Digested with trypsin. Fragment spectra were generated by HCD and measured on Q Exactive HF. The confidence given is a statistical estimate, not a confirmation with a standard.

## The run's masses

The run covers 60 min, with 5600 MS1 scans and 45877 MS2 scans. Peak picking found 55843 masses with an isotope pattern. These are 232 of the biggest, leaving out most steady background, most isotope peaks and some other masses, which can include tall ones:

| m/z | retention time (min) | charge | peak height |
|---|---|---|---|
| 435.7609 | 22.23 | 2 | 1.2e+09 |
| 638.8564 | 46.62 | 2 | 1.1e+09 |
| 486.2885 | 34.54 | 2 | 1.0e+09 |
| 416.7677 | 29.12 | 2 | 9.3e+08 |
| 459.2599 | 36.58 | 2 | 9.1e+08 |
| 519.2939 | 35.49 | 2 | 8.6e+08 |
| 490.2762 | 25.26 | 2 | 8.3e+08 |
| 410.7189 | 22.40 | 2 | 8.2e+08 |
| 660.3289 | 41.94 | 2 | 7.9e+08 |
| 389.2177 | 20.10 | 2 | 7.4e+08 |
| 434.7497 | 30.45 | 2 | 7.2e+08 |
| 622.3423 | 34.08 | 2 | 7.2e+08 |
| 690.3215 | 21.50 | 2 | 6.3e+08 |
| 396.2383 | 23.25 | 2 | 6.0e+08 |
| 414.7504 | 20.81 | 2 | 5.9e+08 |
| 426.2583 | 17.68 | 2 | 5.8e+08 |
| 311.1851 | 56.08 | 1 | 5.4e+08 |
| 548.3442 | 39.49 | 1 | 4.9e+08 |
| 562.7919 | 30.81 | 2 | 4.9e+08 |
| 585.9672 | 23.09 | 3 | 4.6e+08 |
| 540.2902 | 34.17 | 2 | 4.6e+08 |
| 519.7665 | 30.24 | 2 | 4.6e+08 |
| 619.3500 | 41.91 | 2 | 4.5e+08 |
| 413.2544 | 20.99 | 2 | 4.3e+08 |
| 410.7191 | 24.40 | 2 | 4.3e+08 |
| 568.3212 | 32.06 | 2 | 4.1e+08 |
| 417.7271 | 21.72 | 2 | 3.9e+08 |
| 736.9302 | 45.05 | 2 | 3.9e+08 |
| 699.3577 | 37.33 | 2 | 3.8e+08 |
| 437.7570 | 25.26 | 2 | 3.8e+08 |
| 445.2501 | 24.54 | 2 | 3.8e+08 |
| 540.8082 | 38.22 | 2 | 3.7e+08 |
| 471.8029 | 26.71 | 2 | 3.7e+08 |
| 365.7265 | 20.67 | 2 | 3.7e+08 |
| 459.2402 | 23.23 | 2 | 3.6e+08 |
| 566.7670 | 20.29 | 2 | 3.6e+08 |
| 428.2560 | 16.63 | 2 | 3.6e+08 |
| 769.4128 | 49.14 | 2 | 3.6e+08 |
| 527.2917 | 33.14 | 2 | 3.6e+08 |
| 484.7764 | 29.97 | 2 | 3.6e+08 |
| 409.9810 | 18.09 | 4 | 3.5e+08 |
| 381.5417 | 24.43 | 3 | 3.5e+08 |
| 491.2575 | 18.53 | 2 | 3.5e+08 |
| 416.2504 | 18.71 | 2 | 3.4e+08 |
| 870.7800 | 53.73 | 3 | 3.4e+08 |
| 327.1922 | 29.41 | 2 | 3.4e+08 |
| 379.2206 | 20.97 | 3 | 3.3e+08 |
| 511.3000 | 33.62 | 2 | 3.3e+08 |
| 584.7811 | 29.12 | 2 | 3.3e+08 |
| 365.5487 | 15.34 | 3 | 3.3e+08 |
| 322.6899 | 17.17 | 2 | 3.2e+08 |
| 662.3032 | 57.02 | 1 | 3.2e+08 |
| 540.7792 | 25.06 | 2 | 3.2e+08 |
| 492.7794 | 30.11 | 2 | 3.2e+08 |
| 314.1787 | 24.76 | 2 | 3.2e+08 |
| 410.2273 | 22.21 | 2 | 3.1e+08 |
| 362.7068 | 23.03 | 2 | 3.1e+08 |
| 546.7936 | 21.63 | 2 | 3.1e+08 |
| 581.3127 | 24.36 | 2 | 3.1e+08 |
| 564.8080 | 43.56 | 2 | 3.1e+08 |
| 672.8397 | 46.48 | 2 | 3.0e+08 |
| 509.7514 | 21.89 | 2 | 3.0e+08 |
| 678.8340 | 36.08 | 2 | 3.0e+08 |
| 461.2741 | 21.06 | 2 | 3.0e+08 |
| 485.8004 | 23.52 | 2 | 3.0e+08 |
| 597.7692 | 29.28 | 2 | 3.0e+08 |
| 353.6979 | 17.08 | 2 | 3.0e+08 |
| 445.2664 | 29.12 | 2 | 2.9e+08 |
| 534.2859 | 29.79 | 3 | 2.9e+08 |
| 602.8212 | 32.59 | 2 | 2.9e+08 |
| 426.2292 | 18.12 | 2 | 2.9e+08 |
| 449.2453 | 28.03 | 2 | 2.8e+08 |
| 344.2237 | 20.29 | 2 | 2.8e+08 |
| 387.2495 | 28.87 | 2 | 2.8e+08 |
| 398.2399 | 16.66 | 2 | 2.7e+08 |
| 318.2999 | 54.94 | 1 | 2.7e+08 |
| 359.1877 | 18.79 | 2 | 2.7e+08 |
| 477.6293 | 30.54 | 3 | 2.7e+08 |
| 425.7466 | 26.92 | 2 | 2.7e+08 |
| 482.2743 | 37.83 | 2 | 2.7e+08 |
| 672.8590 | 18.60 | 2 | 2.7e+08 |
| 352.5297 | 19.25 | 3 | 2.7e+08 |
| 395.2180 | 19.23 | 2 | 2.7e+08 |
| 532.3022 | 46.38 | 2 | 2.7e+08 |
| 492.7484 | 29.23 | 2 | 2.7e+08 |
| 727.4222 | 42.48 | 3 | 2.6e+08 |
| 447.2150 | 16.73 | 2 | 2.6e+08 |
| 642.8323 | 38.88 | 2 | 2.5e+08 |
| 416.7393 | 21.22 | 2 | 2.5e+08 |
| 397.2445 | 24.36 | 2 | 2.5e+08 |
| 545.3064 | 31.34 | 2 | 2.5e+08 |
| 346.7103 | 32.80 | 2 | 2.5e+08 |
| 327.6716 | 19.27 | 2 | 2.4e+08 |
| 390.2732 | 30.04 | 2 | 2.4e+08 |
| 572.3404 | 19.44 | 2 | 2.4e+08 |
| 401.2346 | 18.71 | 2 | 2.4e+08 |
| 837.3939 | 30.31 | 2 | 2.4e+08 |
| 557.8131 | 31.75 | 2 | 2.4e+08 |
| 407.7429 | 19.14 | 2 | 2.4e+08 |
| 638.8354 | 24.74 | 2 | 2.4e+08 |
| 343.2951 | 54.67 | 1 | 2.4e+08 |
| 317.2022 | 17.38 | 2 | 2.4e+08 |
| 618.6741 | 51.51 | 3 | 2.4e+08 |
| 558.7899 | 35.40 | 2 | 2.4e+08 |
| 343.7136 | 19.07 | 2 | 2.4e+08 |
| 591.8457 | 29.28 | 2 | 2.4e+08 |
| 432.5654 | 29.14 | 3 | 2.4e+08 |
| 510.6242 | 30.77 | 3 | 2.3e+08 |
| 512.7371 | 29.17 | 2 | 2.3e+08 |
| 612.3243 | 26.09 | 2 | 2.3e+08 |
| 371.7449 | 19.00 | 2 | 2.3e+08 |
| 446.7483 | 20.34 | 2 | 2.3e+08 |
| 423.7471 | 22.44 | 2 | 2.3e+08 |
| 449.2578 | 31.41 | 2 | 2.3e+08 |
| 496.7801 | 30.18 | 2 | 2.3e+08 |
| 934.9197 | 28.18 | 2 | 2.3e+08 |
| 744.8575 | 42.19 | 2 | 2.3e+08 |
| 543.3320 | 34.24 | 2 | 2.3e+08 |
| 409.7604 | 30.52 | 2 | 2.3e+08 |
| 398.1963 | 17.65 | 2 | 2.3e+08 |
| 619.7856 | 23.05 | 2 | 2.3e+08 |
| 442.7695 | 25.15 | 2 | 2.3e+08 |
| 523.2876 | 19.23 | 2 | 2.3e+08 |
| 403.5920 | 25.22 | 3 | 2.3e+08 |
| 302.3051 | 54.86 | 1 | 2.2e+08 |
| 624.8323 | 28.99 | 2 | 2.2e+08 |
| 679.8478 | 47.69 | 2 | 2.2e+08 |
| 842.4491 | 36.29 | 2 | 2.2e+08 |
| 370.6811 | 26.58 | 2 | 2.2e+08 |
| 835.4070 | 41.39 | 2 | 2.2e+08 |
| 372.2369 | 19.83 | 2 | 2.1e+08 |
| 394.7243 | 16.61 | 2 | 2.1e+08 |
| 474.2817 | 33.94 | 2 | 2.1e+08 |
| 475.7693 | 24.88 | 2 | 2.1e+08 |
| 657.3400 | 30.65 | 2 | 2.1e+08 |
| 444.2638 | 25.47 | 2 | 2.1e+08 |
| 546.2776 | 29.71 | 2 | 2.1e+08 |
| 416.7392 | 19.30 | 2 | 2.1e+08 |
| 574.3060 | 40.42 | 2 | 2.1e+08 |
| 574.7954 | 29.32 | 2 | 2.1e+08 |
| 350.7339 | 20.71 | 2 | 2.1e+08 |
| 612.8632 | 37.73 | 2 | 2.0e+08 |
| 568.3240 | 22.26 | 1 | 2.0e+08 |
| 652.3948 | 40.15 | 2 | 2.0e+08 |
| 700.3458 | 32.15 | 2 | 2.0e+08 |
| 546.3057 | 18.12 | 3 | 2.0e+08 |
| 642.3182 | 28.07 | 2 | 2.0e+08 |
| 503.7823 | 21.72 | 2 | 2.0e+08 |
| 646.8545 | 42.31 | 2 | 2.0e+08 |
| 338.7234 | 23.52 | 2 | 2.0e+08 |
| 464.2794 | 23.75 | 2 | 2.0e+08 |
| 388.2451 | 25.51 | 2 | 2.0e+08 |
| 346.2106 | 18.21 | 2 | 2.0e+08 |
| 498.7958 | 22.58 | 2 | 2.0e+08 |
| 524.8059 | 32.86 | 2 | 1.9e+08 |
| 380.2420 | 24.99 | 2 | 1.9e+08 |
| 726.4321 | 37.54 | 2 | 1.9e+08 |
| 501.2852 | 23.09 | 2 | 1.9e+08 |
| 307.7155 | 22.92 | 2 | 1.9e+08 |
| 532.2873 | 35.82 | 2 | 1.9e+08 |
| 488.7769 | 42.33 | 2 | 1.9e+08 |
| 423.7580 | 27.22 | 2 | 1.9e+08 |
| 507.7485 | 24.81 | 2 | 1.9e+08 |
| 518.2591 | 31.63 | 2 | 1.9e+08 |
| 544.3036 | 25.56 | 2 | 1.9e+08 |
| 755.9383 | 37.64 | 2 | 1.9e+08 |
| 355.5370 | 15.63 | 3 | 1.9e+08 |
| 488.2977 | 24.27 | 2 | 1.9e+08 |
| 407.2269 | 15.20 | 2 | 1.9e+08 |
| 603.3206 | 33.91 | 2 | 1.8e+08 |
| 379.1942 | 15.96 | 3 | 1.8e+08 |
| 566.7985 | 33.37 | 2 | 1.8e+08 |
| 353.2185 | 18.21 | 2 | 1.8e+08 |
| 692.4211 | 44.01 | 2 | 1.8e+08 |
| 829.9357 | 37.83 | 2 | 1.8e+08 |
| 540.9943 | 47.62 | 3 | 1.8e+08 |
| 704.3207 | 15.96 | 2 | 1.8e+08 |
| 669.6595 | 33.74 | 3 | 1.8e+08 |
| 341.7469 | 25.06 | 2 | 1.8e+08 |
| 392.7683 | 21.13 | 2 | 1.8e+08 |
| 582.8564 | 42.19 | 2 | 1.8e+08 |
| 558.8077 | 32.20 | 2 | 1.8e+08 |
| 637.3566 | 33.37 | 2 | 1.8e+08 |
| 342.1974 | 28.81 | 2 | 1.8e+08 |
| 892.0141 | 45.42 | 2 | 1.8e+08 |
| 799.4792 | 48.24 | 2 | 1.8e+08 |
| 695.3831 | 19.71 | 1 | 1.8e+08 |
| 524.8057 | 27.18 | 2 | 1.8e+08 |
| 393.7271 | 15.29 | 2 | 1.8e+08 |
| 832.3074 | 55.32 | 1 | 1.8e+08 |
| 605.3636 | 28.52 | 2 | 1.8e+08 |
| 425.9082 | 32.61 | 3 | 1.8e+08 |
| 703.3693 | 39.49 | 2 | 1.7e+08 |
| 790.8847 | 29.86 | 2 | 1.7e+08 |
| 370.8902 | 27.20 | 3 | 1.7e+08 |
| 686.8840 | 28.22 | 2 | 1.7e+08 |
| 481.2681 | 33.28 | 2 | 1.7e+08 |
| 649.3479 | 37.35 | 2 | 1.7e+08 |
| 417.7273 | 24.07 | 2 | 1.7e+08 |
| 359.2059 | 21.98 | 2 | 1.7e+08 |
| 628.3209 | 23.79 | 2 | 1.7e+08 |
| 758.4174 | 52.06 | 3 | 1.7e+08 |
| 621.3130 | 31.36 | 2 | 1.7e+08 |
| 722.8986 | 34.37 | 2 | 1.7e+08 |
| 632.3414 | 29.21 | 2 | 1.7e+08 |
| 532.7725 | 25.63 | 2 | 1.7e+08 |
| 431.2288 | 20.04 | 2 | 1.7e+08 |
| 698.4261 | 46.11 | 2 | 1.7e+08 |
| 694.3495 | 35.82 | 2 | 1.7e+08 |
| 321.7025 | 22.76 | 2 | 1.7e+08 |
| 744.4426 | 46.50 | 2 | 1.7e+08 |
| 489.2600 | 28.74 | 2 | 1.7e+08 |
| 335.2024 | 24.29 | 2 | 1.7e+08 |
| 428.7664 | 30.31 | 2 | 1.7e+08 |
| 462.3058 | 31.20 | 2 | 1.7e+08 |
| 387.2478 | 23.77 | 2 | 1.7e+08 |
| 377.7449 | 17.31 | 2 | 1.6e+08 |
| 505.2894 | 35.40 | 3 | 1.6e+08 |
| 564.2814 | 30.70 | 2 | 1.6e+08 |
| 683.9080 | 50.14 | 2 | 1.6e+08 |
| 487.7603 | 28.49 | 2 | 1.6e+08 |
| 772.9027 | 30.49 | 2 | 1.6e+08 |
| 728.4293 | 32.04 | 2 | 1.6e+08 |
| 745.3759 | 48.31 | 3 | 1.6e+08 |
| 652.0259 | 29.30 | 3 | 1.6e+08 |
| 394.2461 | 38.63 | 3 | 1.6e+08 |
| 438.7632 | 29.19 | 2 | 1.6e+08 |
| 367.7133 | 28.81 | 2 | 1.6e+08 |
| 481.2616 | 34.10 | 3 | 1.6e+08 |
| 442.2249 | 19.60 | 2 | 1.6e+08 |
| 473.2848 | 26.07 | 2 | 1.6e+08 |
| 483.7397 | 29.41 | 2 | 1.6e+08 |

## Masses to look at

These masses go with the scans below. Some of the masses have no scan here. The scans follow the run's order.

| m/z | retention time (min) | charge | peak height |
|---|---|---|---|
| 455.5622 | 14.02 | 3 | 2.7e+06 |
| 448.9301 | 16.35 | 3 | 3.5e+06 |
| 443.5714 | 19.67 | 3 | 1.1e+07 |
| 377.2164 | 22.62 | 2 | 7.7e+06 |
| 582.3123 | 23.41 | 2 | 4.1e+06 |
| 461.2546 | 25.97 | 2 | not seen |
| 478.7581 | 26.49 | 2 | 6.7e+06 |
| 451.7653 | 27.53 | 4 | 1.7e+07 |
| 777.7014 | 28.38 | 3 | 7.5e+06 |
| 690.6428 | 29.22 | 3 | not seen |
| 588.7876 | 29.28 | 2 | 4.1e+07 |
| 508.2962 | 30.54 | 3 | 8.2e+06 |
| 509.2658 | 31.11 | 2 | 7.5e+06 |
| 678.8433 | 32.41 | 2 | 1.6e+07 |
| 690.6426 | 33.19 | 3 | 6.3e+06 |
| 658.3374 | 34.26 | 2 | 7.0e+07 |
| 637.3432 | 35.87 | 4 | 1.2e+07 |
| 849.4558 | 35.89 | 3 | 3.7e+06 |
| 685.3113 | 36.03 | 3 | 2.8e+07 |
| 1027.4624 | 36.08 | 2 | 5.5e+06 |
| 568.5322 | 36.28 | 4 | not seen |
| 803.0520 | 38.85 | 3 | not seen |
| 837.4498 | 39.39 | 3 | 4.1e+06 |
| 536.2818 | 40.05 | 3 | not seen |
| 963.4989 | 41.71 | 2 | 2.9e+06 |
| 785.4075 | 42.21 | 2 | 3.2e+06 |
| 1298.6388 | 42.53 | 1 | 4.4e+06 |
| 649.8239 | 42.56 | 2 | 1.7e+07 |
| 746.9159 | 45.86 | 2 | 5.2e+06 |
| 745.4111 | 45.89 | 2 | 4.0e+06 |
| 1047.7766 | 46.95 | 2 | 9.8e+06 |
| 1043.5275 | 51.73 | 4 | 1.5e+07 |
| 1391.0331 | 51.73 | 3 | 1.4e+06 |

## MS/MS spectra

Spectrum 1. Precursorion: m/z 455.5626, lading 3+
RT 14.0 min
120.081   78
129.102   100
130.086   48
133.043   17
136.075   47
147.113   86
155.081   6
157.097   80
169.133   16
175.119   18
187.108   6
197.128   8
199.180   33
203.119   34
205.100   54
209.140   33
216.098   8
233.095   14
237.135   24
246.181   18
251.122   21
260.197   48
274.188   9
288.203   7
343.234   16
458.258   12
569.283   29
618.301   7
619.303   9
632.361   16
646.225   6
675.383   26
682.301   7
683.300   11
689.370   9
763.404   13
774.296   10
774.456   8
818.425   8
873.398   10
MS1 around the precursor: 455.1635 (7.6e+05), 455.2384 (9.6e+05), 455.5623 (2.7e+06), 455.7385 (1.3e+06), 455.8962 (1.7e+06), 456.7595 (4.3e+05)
Labelled peaks: 147.11 [y1+ +K]; 260.20 [y2+ +I]; 818.43 [y7+]; 233.10 [b2+ +TM]; 129.10 [y1-H2O+]; 130.09 [y1-NH3+]; 205.10 [a2+]
Proposed peptide: TMVSQEKDADIK
Assignment confidence: 90%

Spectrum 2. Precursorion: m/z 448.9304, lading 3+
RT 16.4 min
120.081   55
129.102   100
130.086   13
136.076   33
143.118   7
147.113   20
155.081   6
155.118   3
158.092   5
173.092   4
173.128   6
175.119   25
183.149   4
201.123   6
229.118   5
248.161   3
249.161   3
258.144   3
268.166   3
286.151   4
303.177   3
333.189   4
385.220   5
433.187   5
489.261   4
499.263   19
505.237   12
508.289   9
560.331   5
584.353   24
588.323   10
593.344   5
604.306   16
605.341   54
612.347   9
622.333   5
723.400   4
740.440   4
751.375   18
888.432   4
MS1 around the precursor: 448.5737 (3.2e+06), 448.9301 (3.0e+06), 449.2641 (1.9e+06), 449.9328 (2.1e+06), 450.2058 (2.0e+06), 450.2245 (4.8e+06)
Labelled peaks: 175.12 [y1+ +R]; 508.29 [y4+ +GLY]; 605.34 [y5+ +P]; 303.18 [y5++]; 385.22 [b3+ +RVE]; 499.26 [b4+ +N]; 612.35 [b5+ +I]; 740.44 [b6+ +K]; 158.09 [y1-NH3+]; 120.08 [b2-NH3++]; 584.35 [a5+]; 155.08 [internal PG]; 201.12 [internal VE-CO]; 229.12 [internal VE]; 268.17 [internal PGL]; 136.08 [imm(Y)]
Proposed peptide: RVENIKPGLYR
Assignment confidence: 99%

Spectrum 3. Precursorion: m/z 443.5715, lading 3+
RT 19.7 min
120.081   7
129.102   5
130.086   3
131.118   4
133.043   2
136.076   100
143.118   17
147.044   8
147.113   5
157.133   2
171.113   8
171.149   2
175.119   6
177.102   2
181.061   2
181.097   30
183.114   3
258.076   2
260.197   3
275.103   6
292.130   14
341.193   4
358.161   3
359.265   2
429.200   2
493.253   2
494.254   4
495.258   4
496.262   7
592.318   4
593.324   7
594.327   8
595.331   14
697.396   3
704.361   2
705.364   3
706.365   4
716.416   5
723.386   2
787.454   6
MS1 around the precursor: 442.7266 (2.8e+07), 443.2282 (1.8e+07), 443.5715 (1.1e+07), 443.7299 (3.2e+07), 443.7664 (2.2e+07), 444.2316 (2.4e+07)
Labelled peaks: 147.11 [y1+ +K]; 341.19 [y3+ +HG]; 697.40 [y7+]; 129.10 [y1-H2O+]; 130.09 [y1-NH3+]; 133.04 [imm(C(cam))]
Proposed peptide: LC[Carbamidomethyl]SSAIGTVVHGK
Assignment confidence: 90%

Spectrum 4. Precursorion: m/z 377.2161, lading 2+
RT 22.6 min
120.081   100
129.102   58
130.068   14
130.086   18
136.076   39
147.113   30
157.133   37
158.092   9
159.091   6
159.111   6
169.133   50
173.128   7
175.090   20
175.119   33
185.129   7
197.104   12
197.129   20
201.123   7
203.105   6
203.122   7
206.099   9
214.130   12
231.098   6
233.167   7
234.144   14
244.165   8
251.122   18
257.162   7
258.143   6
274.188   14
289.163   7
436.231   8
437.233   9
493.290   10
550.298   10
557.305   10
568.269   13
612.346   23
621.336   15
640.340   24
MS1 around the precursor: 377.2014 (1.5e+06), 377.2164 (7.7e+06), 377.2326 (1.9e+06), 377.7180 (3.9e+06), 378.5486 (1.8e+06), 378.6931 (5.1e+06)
Labelled peaks: 175.12 [y1+ +R]; 640.34 [y6+]; 201.12 [b2+ +LS]; 158.09 [y1-NH3+]; 173.13 [a2+]
Proposed peptide: LSPSPPR
Assignment confidence: 35%
Next best: LEIGHGK (20%)
More than one peptide fits the precursor and some of the fragments.

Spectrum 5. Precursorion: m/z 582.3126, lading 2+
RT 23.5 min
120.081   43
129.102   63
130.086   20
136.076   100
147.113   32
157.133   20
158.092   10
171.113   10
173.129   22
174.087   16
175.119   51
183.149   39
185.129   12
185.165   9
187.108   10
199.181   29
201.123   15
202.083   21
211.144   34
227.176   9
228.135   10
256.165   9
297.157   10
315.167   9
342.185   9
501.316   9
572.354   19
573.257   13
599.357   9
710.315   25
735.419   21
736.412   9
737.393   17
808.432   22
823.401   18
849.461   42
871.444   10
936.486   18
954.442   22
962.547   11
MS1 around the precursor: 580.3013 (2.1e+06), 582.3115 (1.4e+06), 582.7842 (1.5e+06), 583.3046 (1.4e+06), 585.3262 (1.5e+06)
Labelled peaks: 175.12 [y1+ +R]; 501.32 [y4+ +LVN]; 572.35 [y5+ +A]; 735.42 [y6+ +Y]; 849.46 [y7+ +N]; 962.55 [y8+ +I]; 202.08 [b2+ +NS]; 315.17 [b3+ +I]; 158.09 [y1-NH3+]; 297.16 [b3-H2O+]; 174.09 [a2+]; 136.08 [imm(Y)]
Proposed peptide: NSINYALVNR
Assignment confidence: 99%

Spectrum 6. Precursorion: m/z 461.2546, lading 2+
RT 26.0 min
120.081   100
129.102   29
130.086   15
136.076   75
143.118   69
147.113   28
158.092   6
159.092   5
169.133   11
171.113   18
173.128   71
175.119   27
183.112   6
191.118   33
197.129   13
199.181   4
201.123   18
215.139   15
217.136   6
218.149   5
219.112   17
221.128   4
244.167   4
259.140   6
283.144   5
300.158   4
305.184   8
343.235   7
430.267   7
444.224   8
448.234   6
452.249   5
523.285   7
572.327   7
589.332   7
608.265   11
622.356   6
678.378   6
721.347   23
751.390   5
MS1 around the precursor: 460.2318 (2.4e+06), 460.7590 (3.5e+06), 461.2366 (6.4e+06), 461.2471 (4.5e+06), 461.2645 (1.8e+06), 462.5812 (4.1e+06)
Labelled peaks: 147.11 [y1+ +K]; 218.15 [y2+ +A]; 305.18 [y3+ +S]; 452.25 [y4+ +F]; 523.29 [y5+ +A]; 622.36 [y6+ +V]; 751.39 [y7+ +E]; 171.11 [b2+ +GL]; 300.16 [b3+ +E]; 129.10 [y1-H2O+]; 130.09 [y1-NH3+]; 201.12 [y2-NH3+]; 143.12 [a2+]; 191.12 [internal AF-CO]; 219.11 [internal AF]; 120.08 [imm(F)]
Proposed peptide: GLEVAFSAK
Assignment confidence: 99%

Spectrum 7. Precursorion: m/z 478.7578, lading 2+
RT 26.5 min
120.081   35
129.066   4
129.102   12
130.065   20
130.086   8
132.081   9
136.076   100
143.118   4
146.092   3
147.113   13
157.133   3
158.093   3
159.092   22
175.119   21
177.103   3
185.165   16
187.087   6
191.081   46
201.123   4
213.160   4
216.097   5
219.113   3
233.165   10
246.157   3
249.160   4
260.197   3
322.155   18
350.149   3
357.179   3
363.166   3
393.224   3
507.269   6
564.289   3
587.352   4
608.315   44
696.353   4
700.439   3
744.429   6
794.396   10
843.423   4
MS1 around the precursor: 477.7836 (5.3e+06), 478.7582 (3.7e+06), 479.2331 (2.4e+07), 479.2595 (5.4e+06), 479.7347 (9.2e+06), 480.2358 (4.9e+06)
Labelled peaks: 147.11 [y1+ +K]; 696.35 [y6+]; 843.42 [y7+ +F]; 129.10 [y1-H2O+]; 130.09 [y1-NH3+]; 233.17 [a2+]; 120.08 [imm(F)]; 136.08 [imm(Y)]
Proposed peptide: IFESLGYK
Assignment confidence: 85%
Next best: FIEEKYK (5%)
More than one peptide fits the precursor and some of the fragments.
Probably co-isolated: YWTNFAR (2+, m/z 479.23): 175.12 [y1+]; 246.16 [y2+]; 350.15 [b2+]; 393.22 [y3+]; 507.27 [y4+]; 608.32 [y5+]; 794.40 [y6+]

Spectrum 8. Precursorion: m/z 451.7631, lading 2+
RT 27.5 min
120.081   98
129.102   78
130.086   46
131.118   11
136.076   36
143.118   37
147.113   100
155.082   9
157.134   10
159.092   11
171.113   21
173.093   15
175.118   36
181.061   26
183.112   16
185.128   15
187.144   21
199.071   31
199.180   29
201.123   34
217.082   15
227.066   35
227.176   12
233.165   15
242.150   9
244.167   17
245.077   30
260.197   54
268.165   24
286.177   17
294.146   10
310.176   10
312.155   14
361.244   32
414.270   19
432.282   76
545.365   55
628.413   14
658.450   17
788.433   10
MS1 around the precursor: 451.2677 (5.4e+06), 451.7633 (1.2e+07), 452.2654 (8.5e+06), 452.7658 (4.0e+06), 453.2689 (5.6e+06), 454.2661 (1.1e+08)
Labelled peaks: 147.11 [y1+ +K]; 260.20 [y2+ +L]; 361.24 [y3+ +T]; 432.28 [y4+ +A]; 545.37 [y5+ +I]; 658.45 [y6+ +I]; 245.08 [b2+ +ED]; 129.10 [y1-H2O+]; 130.09 [y1-NH3+]; 414.27 [y4-H2O+]; 227.07 [b2-H2O+]; 217.08 [a2+]; 155.08 [internal AT-H2O]; 157.13 [internal IA-CO]; 173.09 [internal AT]; 185.13 [internal IA]; 199.18 [internal II-CO]; 227.18 [internal II]; 268.17 [internal IAT-H2O]; 286.18 [internal IAT]
Proposed peptide: EDIIATLK
Assignment confidence: 99%

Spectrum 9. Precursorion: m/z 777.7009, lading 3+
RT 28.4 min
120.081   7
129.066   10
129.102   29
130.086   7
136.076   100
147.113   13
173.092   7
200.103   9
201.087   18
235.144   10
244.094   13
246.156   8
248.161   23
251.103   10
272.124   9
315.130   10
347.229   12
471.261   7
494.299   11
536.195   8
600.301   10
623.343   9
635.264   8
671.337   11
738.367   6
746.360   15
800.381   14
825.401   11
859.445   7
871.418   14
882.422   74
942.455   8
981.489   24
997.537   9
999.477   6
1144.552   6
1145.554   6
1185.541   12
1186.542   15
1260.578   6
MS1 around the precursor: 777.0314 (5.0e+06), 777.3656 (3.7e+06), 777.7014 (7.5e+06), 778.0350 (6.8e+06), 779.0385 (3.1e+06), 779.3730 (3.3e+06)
Labelled peaks: 147.11 [y1+ +K]; 248.16 [y2+ +T]; 347.23 [y3+ +V]; 494.30 [y4+ +F]; 623.34 [y5+ +E]; 738.37 [y6+ +D]; 825.40 [y7+ +S]; 882.42 [y8+ +G]; 981.49 [y9+ +V]; 1144.55 [y10+ +Y]; 471.26 [b5+]; 600.30 [b6+ +E]; 671.34 [b7+ +A]; 800.38 [b8+ +E]; 871.42 [b9+ +A]; 942.46 [b10+ +A]; 999.48 [b11+ +G]; 1185.54 [b13+ +AD]; 129.10 [y1-H2O+]; 130.09 [y1-NH3+]; 129.07 [internal AG]; 173.09 [internal AE-CO]; 200.10 [internal AAG]; 201.09 [internal AE]; 244.09 [internal GAD]; 272.12 [internal AEA]; 315.13 [internal AGAD]; 120.08 [imm(F)]; 136.08 [imm(Y)]; 1145.55 [y10+ M+1]; 1186.54 [b13+ M+1]
Proposed peptide: GDKVAEAEAAGADYVGSDEFVTK picked at isotope +2
Assignment confidence: 99%

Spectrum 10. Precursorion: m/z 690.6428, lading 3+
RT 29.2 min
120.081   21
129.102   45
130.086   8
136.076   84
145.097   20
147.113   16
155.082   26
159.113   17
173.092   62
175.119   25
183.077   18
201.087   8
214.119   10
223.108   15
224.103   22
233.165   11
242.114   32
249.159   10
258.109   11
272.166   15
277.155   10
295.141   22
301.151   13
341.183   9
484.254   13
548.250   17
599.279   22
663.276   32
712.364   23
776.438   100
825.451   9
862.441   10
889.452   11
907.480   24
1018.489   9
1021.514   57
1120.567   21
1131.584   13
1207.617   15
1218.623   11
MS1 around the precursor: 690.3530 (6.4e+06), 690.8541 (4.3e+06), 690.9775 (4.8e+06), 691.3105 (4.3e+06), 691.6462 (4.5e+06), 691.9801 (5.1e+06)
Labelled peaks: 175.12 [y1+ +R]; 548.25 [y4+ +EM[Oxidation]P]; 663.28 [y5+ +D]; 889.45 [y7+ +LL]; 1018.49 [y8+ +E]; 201.09 [b2+ +EA]; 258.11 [b3+ +G]; 484.25 [y4-CH4SO+]; 599.28 [y5-CH4SO+]; 712.36 [y6-CH4SO+]; 825.45 [y7-CH4SO+]; 183.08 [b2-H2O+]; 173.09 [a2+]; 136.08 [imm(Y)]
Proposed peptide: EAGMEDKYQELLDEM[Oxidation]PR
Assignment confidence: 90%

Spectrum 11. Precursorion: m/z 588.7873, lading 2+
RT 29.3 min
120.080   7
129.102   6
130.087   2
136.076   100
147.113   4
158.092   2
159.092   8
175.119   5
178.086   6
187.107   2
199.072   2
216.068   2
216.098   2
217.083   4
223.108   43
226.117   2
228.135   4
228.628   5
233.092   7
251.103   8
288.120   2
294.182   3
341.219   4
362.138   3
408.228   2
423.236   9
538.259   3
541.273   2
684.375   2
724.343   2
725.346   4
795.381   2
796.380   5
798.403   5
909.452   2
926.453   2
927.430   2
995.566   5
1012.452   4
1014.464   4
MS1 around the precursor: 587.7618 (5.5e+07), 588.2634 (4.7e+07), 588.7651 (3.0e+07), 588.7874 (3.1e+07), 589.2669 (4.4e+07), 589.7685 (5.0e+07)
Labelled peaks: 147.11 [y1+ +K]; 294.18 [y2+ +F]; 408.23 [y3+ +N]; 684.38 [y5+ +YL]; 251.10 [b2+ +SY]; 129.10 [y1-H2O+]; 130.09 [y1-NH3+]; 909.45 [y7-NH3+]; 233.09 [b2-H2O+]; 362.14 [b3-NH3+]; 1012.45 [b8-H2O+]; 223.11 [a2+]; 228.14 [internal LN]; 120.08 [imm(F)]; 136.08 [imm(Y)]
Proposed peptide: SYQNYLNFK
Assignment confidence: 90%
Probably co-isolated: YSEAWDTFR (2+, m/z 587.76): 175.12 [y1+]; 423.24 [y3+]; 538.26 [y4+]; 724.34 [y5+]; 795.38 [y6+]

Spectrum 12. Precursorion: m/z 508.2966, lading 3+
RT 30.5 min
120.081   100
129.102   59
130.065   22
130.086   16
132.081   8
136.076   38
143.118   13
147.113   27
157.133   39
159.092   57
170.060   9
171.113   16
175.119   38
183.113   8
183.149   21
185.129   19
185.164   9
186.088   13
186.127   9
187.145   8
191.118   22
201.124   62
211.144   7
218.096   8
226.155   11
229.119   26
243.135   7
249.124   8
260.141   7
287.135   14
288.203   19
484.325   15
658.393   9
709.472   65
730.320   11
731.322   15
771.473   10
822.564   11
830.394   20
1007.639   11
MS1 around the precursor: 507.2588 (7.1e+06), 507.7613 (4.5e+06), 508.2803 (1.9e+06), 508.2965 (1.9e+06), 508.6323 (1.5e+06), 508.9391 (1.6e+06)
Labelled peaks: 175.12 [y1+ +R]; 288.20 [y2+ +L]; 484.33 [y4+ +PV]; 709.47 [y6+ +PK]; 822.56 [y7+ +L]; 1007.64 [y9+ +GQ]; 229.12 [b2+ +VE]; 201.12 [a2+]; 287.14 [internal TGQ]; 159.09 [imm(W)]
Proposed peptide: VEWTGQLPKPVLR
Assignment confidence: 99%

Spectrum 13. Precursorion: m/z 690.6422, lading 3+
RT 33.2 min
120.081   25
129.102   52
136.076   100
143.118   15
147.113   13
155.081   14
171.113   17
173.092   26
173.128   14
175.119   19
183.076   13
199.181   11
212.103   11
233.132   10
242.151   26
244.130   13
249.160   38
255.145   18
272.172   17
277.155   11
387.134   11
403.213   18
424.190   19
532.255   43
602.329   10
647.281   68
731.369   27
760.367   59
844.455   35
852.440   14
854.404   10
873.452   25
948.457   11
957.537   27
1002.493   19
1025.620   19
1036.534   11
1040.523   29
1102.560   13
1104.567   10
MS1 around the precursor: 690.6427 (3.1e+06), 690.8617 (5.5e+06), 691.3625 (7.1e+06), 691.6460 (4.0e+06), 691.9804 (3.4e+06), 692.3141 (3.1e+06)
Labelled peaks: 175.12 [y1+ +R]; 272.17 [y2+ +P]; 403.21 [y3+ +M]; 532.26 [y4+ +E]; 647.28 [y5+ +D]; 760.37 [y6+ +L]; 873.45 [y7+ +L]; 1002.49 [y8+ +E]; 255.15 [y2-NH3+]; 183.08 [b2-H2O+]; 387.13 [b4-H2O+]; 173.09 [a2+]; 244.13 [internal DK]; 136.08 [imm(Y)]
Proposed peptide: EAGM[Oxidation]EDKYQELLDEMPR
Assignment confidence: 99%

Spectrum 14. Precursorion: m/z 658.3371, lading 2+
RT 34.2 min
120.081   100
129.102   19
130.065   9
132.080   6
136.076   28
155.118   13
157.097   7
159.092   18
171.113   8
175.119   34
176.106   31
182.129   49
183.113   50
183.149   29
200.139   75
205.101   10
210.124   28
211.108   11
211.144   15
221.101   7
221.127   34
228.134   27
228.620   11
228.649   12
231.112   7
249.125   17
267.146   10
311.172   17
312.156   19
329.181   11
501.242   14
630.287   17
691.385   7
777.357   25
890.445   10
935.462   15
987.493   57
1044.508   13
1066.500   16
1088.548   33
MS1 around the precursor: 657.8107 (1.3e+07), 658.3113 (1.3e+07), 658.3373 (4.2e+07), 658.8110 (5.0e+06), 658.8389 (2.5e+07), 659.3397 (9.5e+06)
Labelled peaks: 175.12 [y1+ +R]; 501.24 [y3+ +YY]; 630.29 [y4+ +E]; 777.36 [y5+ +F]; 890.45 [y6+ +L]; 987.49 [y7+ +P]; 1088.55 [y8+ +T]; 228.13 [b2+ +QV]; 329.18 [b3+ +T]; 210.12 [b2-H2O+]; 211.11 [b2-NH3+]; 311.17 [b3-H2O+]; 312.16 [b3-NH3+]; 200.14 [a2+]; 183.15 [internal PL-CO]; 211.14 [internal PL]; 120.08 [imm(F)]; 136.08 [imm(Y)]
Proposed peptide: QVTPLFEYYR
Assignment confidence: 99%

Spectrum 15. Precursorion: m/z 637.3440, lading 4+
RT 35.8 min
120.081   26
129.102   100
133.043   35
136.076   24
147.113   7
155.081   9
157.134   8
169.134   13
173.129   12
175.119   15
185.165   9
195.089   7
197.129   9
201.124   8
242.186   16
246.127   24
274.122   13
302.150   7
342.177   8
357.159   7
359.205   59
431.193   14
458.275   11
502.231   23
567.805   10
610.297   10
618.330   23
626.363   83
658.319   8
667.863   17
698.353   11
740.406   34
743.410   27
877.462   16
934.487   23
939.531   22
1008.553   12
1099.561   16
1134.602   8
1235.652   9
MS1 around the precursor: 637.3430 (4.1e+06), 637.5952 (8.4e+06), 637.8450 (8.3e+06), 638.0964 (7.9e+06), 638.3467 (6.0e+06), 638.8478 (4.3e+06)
Labelled peaks: 175.12 [y1+ +R]; 359.21 [y3+ +PS]; 458.28 [y4+ +V]; 626.36 [y6+ +PA]; 740.41 [y7+ +N]; 877.46 [y8+ +H]; 934.49 [y9+ +G]; 1134.60 [y11+ +SL]; 567.81 [y11++]; 1235.65 [y12+ +T]; 618.33 [y12++]; 667.86 [y13++ +V]; 242.19 [b2+ +LK]; 743.41 [b7+]; 939.53 [b9+ +PV]; 1099.56 [b10+ +C[Carbamidomethyl]]; 342.18 [y3-NH3+]; 155.08 [internal PG]; 169.13 [internal PV-CO]; 173.13 [internal VT-CO]; 195.09 [internal GH]; 197.13 [internal PV]; 201.12 [internal VT]; 246.13 [internal C[Carbamidomethyl]I-CO]; 274.12 [internal C[Carbamidomethyl]I]; 302.15 [internal PGF]; 357.16 [internal PVC[Carbamidomethyl]]; 431.19 [internal PGFE]; 502.23 [internal PGFEA]; 120.08 [imm(F)]; 133.04 [imm(C(cam))]
Proposed peptide: LKPGFEAPVC[Carbamidomethyl]IVTSLGHNPAVPSR
Assignment confidence: 99%

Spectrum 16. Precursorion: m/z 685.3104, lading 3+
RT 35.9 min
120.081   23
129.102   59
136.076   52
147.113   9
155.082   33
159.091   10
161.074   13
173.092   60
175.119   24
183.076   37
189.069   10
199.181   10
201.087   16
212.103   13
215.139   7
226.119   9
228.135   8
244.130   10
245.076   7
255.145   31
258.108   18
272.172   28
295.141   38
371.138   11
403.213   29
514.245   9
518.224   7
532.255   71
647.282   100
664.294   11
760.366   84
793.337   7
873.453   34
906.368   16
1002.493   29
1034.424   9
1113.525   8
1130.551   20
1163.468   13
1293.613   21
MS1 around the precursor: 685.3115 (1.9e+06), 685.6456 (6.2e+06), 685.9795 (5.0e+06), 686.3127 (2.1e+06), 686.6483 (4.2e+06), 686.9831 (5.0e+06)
Relative to scan 13, the neutral mass is about 16.00 Da lighter. The peaks in common include scan 13's y1+, y2+, y3+, y4+, y5+, y6+, y7+ and y8+.
Labelled peaks: 175.12 [y1+ +R]; 272.17 [y2+ +P]; 403.21 [y3+ +M]; 532.26 [y4+ +E]; 647.28 [y5+ +D]; 760.37 [y6+ +L]; 873.45 [y7+ +L]; 1002.49 [y8+ +E]; 1130.55 [y9+ +Q]; 1293.61 [y10+ +Y]; 201.09 [b2+ +EA]; 258.11 [b3+ +G]; 255.15 [y2-NH3+]; 514.25 [y4-H2O+]; 1113.53 [y9-NH3+]; 183.08 [b2-H2O+]; 371.14 [b4-H2O+]; 906.37 [b8-H2O+]; 1034.42 [b9-H2O+]; 1163.47 [b10-H2O+]; 173.09 [a2+]; 161.07 [internal GM-CO]; 189.07 [internal GM]; 244.13 [internal DK]; 245.08 [internal ED]; 136.08 [imm(Y)]
Proposed peptide: EAGMEDKYQELLDEMPR
Assignment confidence: 99%

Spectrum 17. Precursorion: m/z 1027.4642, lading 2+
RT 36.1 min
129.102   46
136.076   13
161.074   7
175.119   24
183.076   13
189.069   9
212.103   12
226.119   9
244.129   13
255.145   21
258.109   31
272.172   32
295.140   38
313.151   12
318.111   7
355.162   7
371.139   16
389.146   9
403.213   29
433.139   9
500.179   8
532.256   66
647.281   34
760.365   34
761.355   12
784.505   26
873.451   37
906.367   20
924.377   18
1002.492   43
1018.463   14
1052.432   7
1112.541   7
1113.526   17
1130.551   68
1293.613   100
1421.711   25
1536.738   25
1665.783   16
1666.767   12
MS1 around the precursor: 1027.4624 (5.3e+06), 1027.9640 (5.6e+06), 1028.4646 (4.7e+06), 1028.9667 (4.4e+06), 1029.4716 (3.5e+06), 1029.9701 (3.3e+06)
The same neutral mass as scan 16, in a different charge state and at about the same time. Recurring here: scan 16's y3+, y4+, y5+, y6+, y7+, y8+, y9+ and y10+.
Labelled peaks: 175.12 [y1+ +R]; 272.17 [y2+ +P]; 403.21 [y3+ +M]; 532.26 [y4+ +E]; 647.28 [y5+ +D]; 760.37 [y6+ +L]; 873.45 [y7+ +L]; 1002.49 [y8+ +E]; 1130.55 [y9+ +Q]; 1293.61 [y10+ +Y]; 1421.71 [y11+ +K]; 1536.74 [y12+ +D]; 1665.78 [y13+ +E]; 258.11 [b3+ +EAG]; 389.15 [b4+ +M]; 924.38 [b8+]; 1052.43 [b9+ +Q]; 255.15 [y2-NH3+]; 1112.54 [y9-H2O+]; 1113.53 [y9-NH3+]; 183.08 [b2-H2O+]; 371.14 [b4-H2O+]; 500.18 [b5-H2O+]; 906.37 [b8-H2O+]; 1018.46 [precursor-H2O++]; 161.07 [internal GM-CO]; 189.07 [internal GM]; 244.13 [internal DK]; 318.11 [internal GME]; 433.14 [internal GMED]; 136.08 [imm(Y)]
Proposed peptide: EAGMEDKYQELLDEMPR
Assignment confidence: 99%

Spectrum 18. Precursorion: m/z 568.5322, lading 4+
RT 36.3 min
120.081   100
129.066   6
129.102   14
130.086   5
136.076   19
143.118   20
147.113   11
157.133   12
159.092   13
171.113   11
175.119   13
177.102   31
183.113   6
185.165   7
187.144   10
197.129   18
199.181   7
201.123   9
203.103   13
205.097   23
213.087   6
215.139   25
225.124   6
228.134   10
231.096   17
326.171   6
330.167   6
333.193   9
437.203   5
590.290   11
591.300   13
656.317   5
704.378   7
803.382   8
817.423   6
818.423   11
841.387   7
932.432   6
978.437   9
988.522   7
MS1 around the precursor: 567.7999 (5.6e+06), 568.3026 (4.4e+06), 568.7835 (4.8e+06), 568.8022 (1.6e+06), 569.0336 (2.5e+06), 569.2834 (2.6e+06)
Labelled peaks: 175.12 [y1+ +R]; 841.39 [y7+]; 978.44 [y8+ +H]; 225.12 [b2-H2O+]; 326.17 [b3-H2O+]; 215.14 [a2+]; 330.17 [internal TEV]; 120.08 [imm(F)]
Proposed peptide: ELTEVALDTIAHHTSFEAMR
Assignment confidence: 60%

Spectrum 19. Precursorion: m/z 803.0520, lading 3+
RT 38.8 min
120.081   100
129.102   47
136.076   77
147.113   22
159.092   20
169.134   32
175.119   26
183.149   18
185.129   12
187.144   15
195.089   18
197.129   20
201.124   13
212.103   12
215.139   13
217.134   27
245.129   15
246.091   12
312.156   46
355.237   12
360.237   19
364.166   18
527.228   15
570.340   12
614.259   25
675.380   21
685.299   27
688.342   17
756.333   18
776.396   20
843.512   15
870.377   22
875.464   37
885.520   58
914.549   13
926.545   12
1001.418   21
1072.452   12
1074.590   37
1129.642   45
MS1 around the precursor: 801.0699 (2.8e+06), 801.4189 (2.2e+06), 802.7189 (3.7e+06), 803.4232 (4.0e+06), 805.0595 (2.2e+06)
Labelled peaks: 147.11 [y1+ +K]; 364.17 [y3+ +GC[Carbamidomethyl]]; 527.23 [y4+ +Y]; 614.26 [y5+ +S]; 685.30 [y6+ +A]; 756.33 [y7+ +A]; 870.38 [y8+ +N]; 1001.42 [y9+ +M]; 1072.45 [y10+ +A]; 776.40 [b8+]; 875.46 [b9+ +V]; 129.10 [y1-H2O+]; 169.13 [internal VP-CO]; 197.13 [internal VP]; 246.09 [internal MN]; 312.16 [internal PVD]; 120.08 [imm(F)]; 136.08 [imm(Y)]
Proposed peptide: TGKLDGGFVPVDFAMNAASYGC[Carbamidomethyl]K picked at isotope +2
Assignment confidence: 99%

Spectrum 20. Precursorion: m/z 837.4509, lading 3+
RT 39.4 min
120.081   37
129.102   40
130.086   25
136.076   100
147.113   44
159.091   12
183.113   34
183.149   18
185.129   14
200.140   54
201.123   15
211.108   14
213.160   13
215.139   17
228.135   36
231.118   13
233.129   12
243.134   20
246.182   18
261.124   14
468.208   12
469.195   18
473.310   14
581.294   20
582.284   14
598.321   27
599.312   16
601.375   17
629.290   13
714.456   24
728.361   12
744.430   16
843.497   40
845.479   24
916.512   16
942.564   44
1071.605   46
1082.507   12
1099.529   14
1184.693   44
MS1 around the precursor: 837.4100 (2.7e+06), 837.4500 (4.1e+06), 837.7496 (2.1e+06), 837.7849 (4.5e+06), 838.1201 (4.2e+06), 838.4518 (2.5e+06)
Labelled peaks: 147.11 [y1+ +K]; 246.18 [y2+ +V]; 473.31 [y4+ +QV]; 601.38 [y5+ +Q]; 714.46 [y6+ +I]; 843.50 [y7+ +E]; 942.56 [y8+ +V]; 1071.61 [y9+ +E]; 1184.69 [y10+ +I]; 228.14 [b2+ +QV]; 599.31 [b5+ +EEI]; 1099.53 [b9+]; 129.10 [y1-H2O+]; 130.09 [y1-NH3+]; 211.11 [b2-NH3+]; 468.21 [b4-H2O+]; 469.20 [b4-NH3+]; 581.29 [b5-H2O+]; 582.28 [b5-NH3+]; 1082.51 [b9-NH3+]; 200.14 [a2+]; 213.16 [internal VI]; 215.14 [internal EI-CO]; 243.13 [internal EI]
Proposed peptide: QVEEIKENEQVIEVEIQQVVK
Assignment confidence: 99%

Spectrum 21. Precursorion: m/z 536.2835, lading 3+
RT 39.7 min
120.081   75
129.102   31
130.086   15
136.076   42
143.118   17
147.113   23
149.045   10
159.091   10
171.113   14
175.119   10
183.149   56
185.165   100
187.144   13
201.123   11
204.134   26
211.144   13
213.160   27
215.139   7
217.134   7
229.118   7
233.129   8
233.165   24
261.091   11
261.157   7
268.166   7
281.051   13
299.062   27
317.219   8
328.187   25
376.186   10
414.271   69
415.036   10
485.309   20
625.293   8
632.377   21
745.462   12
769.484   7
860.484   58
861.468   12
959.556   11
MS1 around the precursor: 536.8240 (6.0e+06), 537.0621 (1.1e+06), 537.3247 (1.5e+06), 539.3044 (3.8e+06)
Labelled peaks: none
Proposed peptide: unidentified

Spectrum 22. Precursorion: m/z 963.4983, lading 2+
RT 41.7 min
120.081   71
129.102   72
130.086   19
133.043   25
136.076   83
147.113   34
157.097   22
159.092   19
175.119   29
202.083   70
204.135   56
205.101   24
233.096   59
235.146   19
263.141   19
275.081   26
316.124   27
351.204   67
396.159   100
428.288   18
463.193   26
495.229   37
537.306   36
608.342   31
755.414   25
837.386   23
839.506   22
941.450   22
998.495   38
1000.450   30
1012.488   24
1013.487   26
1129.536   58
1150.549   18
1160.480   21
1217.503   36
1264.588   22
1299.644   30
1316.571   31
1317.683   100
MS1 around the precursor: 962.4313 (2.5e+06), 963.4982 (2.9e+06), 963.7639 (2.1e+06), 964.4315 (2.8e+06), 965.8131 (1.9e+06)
Labelled peaks: 147.11 [y1+ +K]; 428.29 [y4+ +PLA]; 839.51 [y9+]; 1317.68 [y13+]; 233.10 [b2+ +TM]; 396.16 [b3+ +Y]; 495.23 [b4+ +V]; 129.10 [y1-H2O+]; 130.09 [y1-NH3+]; 205.10 [a2+]; 120.08 [imm(F)]; 136.08 [imm(Y)]
Proposed peptide: TMYVIPFSM[Oxidation]GPIGSPLAK picked at isotope +1
Assignment confidence: 90%

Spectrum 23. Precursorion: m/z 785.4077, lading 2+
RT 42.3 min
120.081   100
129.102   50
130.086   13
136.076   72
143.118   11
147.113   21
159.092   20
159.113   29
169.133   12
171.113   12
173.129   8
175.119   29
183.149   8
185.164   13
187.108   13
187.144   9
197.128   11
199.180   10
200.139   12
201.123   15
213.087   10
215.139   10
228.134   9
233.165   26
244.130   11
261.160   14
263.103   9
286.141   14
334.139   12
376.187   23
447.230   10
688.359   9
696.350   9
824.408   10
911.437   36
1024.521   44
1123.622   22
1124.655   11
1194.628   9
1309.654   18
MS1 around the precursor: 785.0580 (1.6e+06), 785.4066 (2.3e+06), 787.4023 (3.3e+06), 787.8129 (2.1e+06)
Labelled peaks: 175.12 [y1+ +R]; 696.35 [y5+]; 824.41 [y6+ +Q]; 911.44 [y7+ +S]; 1024.52 [y8+ +L]; 1194.63 [y10+ +AV]; 1309.65 [y11+ +D]; 261.16 [b2+ +LF]; 376.19 [b3+ +D]; 233.17 [a2+]; 143.12 [internal AV-CO]; 171.11 [internal AV]; 173.13 [internal LS-CO]; 201.12 [internal LS]; 263.10 [internal FD]; 286.14 [internal DAV]; 334.14 [internal FDA]; 120.08 [imm(F)]; 136.08 [imm(Y)]; 159.09 [imm(W)]
Proposed peptide: LFDAVLSQYATWR
Assignment confidence: 99%

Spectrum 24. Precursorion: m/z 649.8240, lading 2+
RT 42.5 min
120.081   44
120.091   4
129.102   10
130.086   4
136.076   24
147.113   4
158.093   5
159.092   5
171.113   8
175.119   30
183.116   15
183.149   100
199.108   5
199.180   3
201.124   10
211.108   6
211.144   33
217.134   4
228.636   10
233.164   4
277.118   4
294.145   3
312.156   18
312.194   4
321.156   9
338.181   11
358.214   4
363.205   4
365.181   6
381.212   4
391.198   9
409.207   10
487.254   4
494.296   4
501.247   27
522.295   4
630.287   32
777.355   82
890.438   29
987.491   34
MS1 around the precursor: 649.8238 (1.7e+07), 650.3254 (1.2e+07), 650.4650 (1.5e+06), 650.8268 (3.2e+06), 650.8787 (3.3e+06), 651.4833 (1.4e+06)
Compared with scan 14, this peptide measures about 17.03 Da lighter. The peaks in common include that scan's y1+, y3+, y4+, y5+, y6+ and y7+. Moved by the same mass: scan 14's b2+ to 211.11, b3+ to 312.16.
Labelled peaks: 175.12 [y1+ +R]; 338.18 [y2+ +Y]; 501.25 [y3+ +Y]; 630.29 [y4+ +E]; 777.36 [y5+ +F]; 890.44 [y6+ +L]; 987.49 [y7+ +P]; 211.11 [b2+ +[Gln->pyro-Glu]-QV]; 312.16 [b3+ +T]; 409.21 [b4+ +P]; 522.30 [b5+ +L]; 158.09 [y1-NH3+]; 321.16 [y2-NH3+]; 294.15 [b3-H2O+]; 391.20 [b4-H2O+]; 381.21 [a4+]; 494.30 [a5+]; 171.11 [internal TP-CO]; 183.15 [internal PL-CO]; 199.11 [internal TP]; 201.12 [internal VT]; 211.14 [internal PL]; 277.12 [internal FE]; 358.21 [internal PLF]; 487.25 [internal PLFE]; 120.08 [imm(F)]; 136.08 [imm(Y)]
Proposed peptide: [Gln->pyro-Glu]-QVTPLFEYYR
Assignment confidence: 99%

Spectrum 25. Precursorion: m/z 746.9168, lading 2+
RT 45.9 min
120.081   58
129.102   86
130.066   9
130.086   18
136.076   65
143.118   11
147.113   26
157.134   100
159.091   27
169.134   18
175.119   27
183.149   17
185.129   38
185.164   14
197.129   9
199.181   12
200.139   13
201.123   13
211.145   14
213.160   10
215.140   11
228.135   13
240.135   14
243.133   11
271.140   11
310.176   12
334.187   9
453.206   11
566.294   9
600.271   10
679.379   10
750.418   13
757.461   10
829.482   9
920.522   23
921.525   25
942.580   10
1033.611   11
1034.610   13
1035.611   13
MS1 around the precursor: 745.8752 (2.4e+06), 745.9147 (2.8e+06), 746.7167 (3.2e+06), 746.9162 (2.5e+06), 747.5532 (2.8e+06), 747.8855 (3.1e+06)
Labelled peaks: 175.12 [y1+ +R]; 757.46 [y6+]; 920.52 [y7+ +Y]; 1033.61 [y8+ +L]; 271.14 [b3+ +VGN]; 129.10 [a2+]; 136.08 [imm(Y)]; 159.09 [imm(W)]; 921.53 [y7+ M+1]; 1034.61 [y8+ M+1]; 1035.61 [y8+ M+2]
Proposed peptide: VGNWLYLENLIR picked at isotope +3
Assignment confidence: 80%

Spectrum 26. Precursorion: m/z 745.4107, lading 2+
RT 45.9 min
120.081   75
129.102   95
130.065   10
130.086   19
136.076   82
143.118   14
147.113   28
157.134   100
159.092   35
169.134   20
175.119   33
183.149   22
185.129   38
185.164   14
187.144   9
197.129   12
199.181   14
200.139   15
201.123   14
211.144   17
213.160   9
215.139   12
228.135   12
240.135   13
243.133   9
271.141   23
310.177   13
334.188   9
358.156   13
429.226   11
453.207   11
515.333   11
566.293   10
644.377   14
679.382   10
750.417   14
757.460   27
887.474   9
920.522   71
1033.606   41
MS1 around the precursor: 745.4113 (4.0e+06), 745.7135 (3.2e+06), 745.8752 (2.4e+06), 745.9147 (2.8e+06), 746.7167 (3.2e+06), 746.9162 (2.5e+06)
Labelled peaks: 175.12 [y1+ +R]; 515.33 [y4+ +NLI]; 644.38 [y5+ +E]; 757.46 [y6+ +L]; 920.52 [y7+ +Y]; 1033.61 [y8+ +L]; 271.14 [b3+ +VGN]; 129.10 [a2+]; 200.14 [internal NL-CO]; 215.14 [internal LE-CO]; 228.14 [internal NL]; 243.13 [internal LE]; 136.08 [imm(Y)]; 159.09 [imm(W)]
Proposed peptide: VGNWLYLENLIR
Assignment confidence: 99%

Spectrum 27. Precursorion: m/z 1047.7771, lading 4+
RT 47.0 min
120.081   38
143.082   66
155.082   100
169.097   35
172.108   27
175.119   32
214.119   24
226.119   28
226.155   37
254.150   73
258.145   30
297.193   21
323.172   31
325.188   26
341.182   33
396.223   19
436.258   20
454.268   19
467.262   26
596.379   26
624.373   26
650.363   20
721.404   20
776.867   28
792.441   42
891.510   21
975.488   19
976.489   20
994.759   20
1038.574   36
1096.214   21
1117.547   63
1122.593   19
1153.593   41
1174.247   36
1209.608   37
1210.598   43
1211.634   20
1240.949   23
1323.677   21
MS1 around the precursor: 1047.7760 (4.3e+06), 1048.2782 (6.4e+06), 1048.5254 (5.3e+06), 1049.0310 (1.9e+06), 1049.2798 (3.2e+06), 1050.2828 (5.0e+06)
Labelled peaks: 175.12 [y1+ +R]; 650.36 [y5+]; 721.40 [y6+ +A]; 792.44 [y7+ +A]; 891.51 [y8+ +V]; 1038.57 [y9+ +F]; 1153.59 [y10+ +D]; 776.87 [y13++ +HDM[Oxidation]]; 1117.55 [y29+++]; 1174.25 [y31+++ +GL]; 1240.95 [y33+++ +SL]; 143.08 [b2+ +AA]; 214.12 [b3+ +A]; 467.26 [b6+ +PGV]; 155.08 [internal PG]; 169.10 [internal AP]; 226.12 [internal APG]; 254.15 [internal PGV]; 258.15 [internal SLG]; 325.19 [internal APGV]; 341.18 [internal PGVS]; 454.27 [internal PGVSL]; 120.08 [imm(F)]
Proposed peptide: AAAPGVSLGLPAISEQDRNDIIFGIEHDM[Oxidation]DFVAASFIQR picked at isotope +1
Assignment confidence: 85%

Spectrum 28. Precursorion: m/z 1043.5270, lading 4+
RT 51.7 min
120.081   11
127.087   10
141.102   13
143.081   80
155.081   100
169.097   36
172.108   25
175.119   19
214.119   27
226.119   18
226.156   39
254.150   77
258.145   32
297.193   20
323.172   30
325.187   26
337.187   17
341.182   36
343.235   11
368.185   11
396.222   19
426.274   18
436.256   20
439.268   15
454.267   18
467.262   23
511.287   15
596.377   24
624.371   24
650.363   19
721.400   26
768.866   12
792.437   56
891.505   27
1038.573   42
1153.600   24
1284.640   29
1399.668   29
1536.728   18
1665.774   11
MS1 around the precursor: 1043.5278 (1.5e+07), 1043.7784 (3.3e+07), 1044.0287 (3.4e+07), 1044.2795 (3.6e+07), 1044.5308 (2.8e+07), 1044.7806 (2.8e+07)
Labelled peaks: 175.12 [y1+ +R]; 650.36 [y5+]; 721.40 [y6+ +A]; 792.44 [y7+ +A]; 891.51 [y8+ +V]; 1038.57 [y9+ +F]; 1153.60 [y10+ +D]; 1284.64 [y11+ +M]; 1399.67 [y12+ +D]; 1536.73 [y13+ +H]; 768.87 [y13++]; 1665.77 [y14+ +E]; 143.08 [b2+ +AA]; 214.12 [b3+ +A]; 467.26 [b6+ +PGV]; 439.27 [a6+]; 127.09 [internal PG-CO]; 141.10 [internal AP-CO]; 155.08 [internal PG]; 169.10 [internal AP]; 226.12 [internal APG]; 254.15 [internal PGV]; 258.15 [internal SLG]; 325.19 [internal APGV]; 341.18 [internal PGVS]; 454.27 [internal PGVSL]; 511.29 [internal PGVSLG]; 120.08 [imm(F)]
Proposed peptide: AAAPGVSLGLPAISEQDRNDIIFGIEHDMDFVAASFIQR
Assignment confidence: 90%

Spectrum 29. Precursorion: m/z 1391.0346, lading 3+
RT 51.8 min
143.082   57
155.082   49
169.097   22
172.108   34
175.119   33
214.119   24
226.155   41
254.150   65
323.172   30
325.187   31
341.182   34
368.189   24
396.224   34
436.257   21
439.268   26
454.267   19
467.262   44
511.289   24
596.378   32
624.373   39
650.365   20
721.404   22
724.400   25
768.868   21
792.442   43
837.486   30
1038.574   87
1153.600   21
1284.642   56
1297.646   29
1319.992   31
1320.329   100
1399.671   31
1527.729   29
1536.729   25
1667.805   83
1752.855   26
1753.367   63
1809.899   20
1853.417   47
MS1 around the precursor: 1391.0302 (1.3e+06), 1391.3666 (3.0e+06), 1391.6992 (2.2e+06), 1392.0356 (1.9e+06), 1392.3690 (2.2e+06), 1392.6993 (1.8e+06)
The same neutral mass as scan 28, in a different charge state and at about the same time. Shared peaks include scan 28's y6+, y7+, y9+, y10+, y11+, y12+, y13+ and y13++.
Labelled peaks: 175.12 [y1+ +R]; 650.37 [y5+]; 721.40 [y6+ +A]; 792.44 [y7+ +A]; 1038.57 [y9+ +FV]; 1153.60 [y10+ +D]; 1284.64 [y11+ +M]; 1399.67 [y12+ +D]; 1536.73 [y13+ +H]; 768.87 [y13++]; 1297.65 [y22++]; 1667.81 [y29++]; 1752.86 [y31++ +GL]; 1319.99 [y36+++]; 143.08 [b2+ +AA]; 214.12 [b3+ +A]; 467.26 [b6+ +PGV]; 724.40 [b9+ +SLG]; 837.49 [b10+ +L]; 439.27 [a6+]; 155.08 [internal PG]; 169.10 [internal AP]; 254.15 [internal PGV]; 325.19 [internal APGV]; 341.18 [internal PGVS]; 454.27 [internal PGVSL]; 511.29 [internal PGVSLG]; 1320.33 [y36+++ M+1]; 1753.37 [y31++ M+1]
Proposed peptide: AAAPGVSLGLPAISEQDRNDIIFGIEHDMDFVAASFIQR
Assignment confidence: 90%

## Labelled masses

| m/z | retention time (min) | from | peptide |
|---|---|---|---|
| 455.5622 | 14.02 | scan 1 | TMVSQEKDADIK |
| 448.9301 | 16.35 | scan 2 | RVENIKPGLYR |
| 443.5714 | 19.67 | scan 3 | LC[Carbamidomethyl]SSAIGTVVHGK |
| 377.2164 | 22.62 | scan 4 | LSPSPPR (only a guess) |
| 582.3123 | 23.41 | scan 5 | NSINYALVNR |
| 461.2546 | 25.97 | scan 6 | GLEVAFSAK |
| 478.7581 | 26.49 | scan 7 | IFESLGYK |
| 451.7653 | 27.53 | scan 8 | EDIIATLK |
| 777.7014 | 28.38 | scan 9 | GDKVAEAEAAGADYVGSDEFVTK picked at isotope +2 |
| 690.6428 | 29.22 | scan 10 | EAGMEDKYQELLDEM[Oxidation]PR |
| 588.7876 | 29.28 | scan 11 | SYQNYLNFK |
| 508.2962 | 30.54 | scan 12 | VEWTGQLPKPVLR |
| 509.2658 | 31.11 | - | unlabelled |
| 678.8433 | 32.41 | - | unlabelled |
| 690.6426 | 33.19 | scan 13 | EAGM[Oxidation]EDKYQELLDEMPR |
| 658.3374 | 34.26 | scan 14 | QVTPLFEYYR |
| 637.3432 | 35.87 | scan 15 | LKPGFEAPVC[Carbamidomethyl]IVTSLGHNPAVPSR |
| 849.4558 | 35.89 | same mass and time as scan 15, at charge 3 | LKPGFEAPVC[Carbamidomethyl]IVTSLGHNPAVPSR |
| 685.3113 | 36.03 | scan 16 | EAGMEDKYQELLDEMPR |
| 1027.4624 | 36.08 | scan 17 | EAGMEDKYQELLDEMPR |
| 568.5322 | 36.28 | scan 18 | ELTEVALDTIAHHTSFEAMR (uncertain) |
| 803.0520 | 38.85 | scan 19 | TGKLDGGFVPVDFAMNAASYGC[Carbamidomethyl]K picked at isotope +2 |
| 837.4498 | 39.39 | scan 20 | QVEEIKENEQVIEVEIQQVVK |
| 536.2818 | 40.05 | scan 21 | unlabelled |
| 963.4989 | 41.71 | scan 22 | TMYVIPFSM[Oxidation]GPIGSPLAK picked at isotope +1 |
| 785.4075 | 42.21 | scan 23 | LFDAVLSQYATWR |
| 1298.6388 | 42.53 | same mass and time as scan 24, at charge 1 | [Gln->pyro-Glu]-QVTPLFEYYR |
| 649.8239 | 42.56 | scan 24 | [Gln->pyro-Glu]-QVTPLFEYYR |
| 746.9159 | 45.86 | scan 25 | VGNWLYLENLIR picked at isotope +3 (uncertain) |
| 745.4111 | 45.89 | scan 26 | VGNWLYLENLIR |
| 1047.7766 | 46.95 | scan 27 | AAAPGVSLGLPAISEQDRNDIIFGIEHDM[Oxidation]DFVAASFIQR picked at isotope +1 |
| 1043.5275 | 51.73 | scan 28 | AAAPGVSLGLPAISEQDRNDIIFGIEHDMDFVAASFIQR |
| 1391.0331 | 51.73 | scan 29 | AAAPGVSLGLPAISEQDRNDIIFGIEHDMDFVAASFIQR |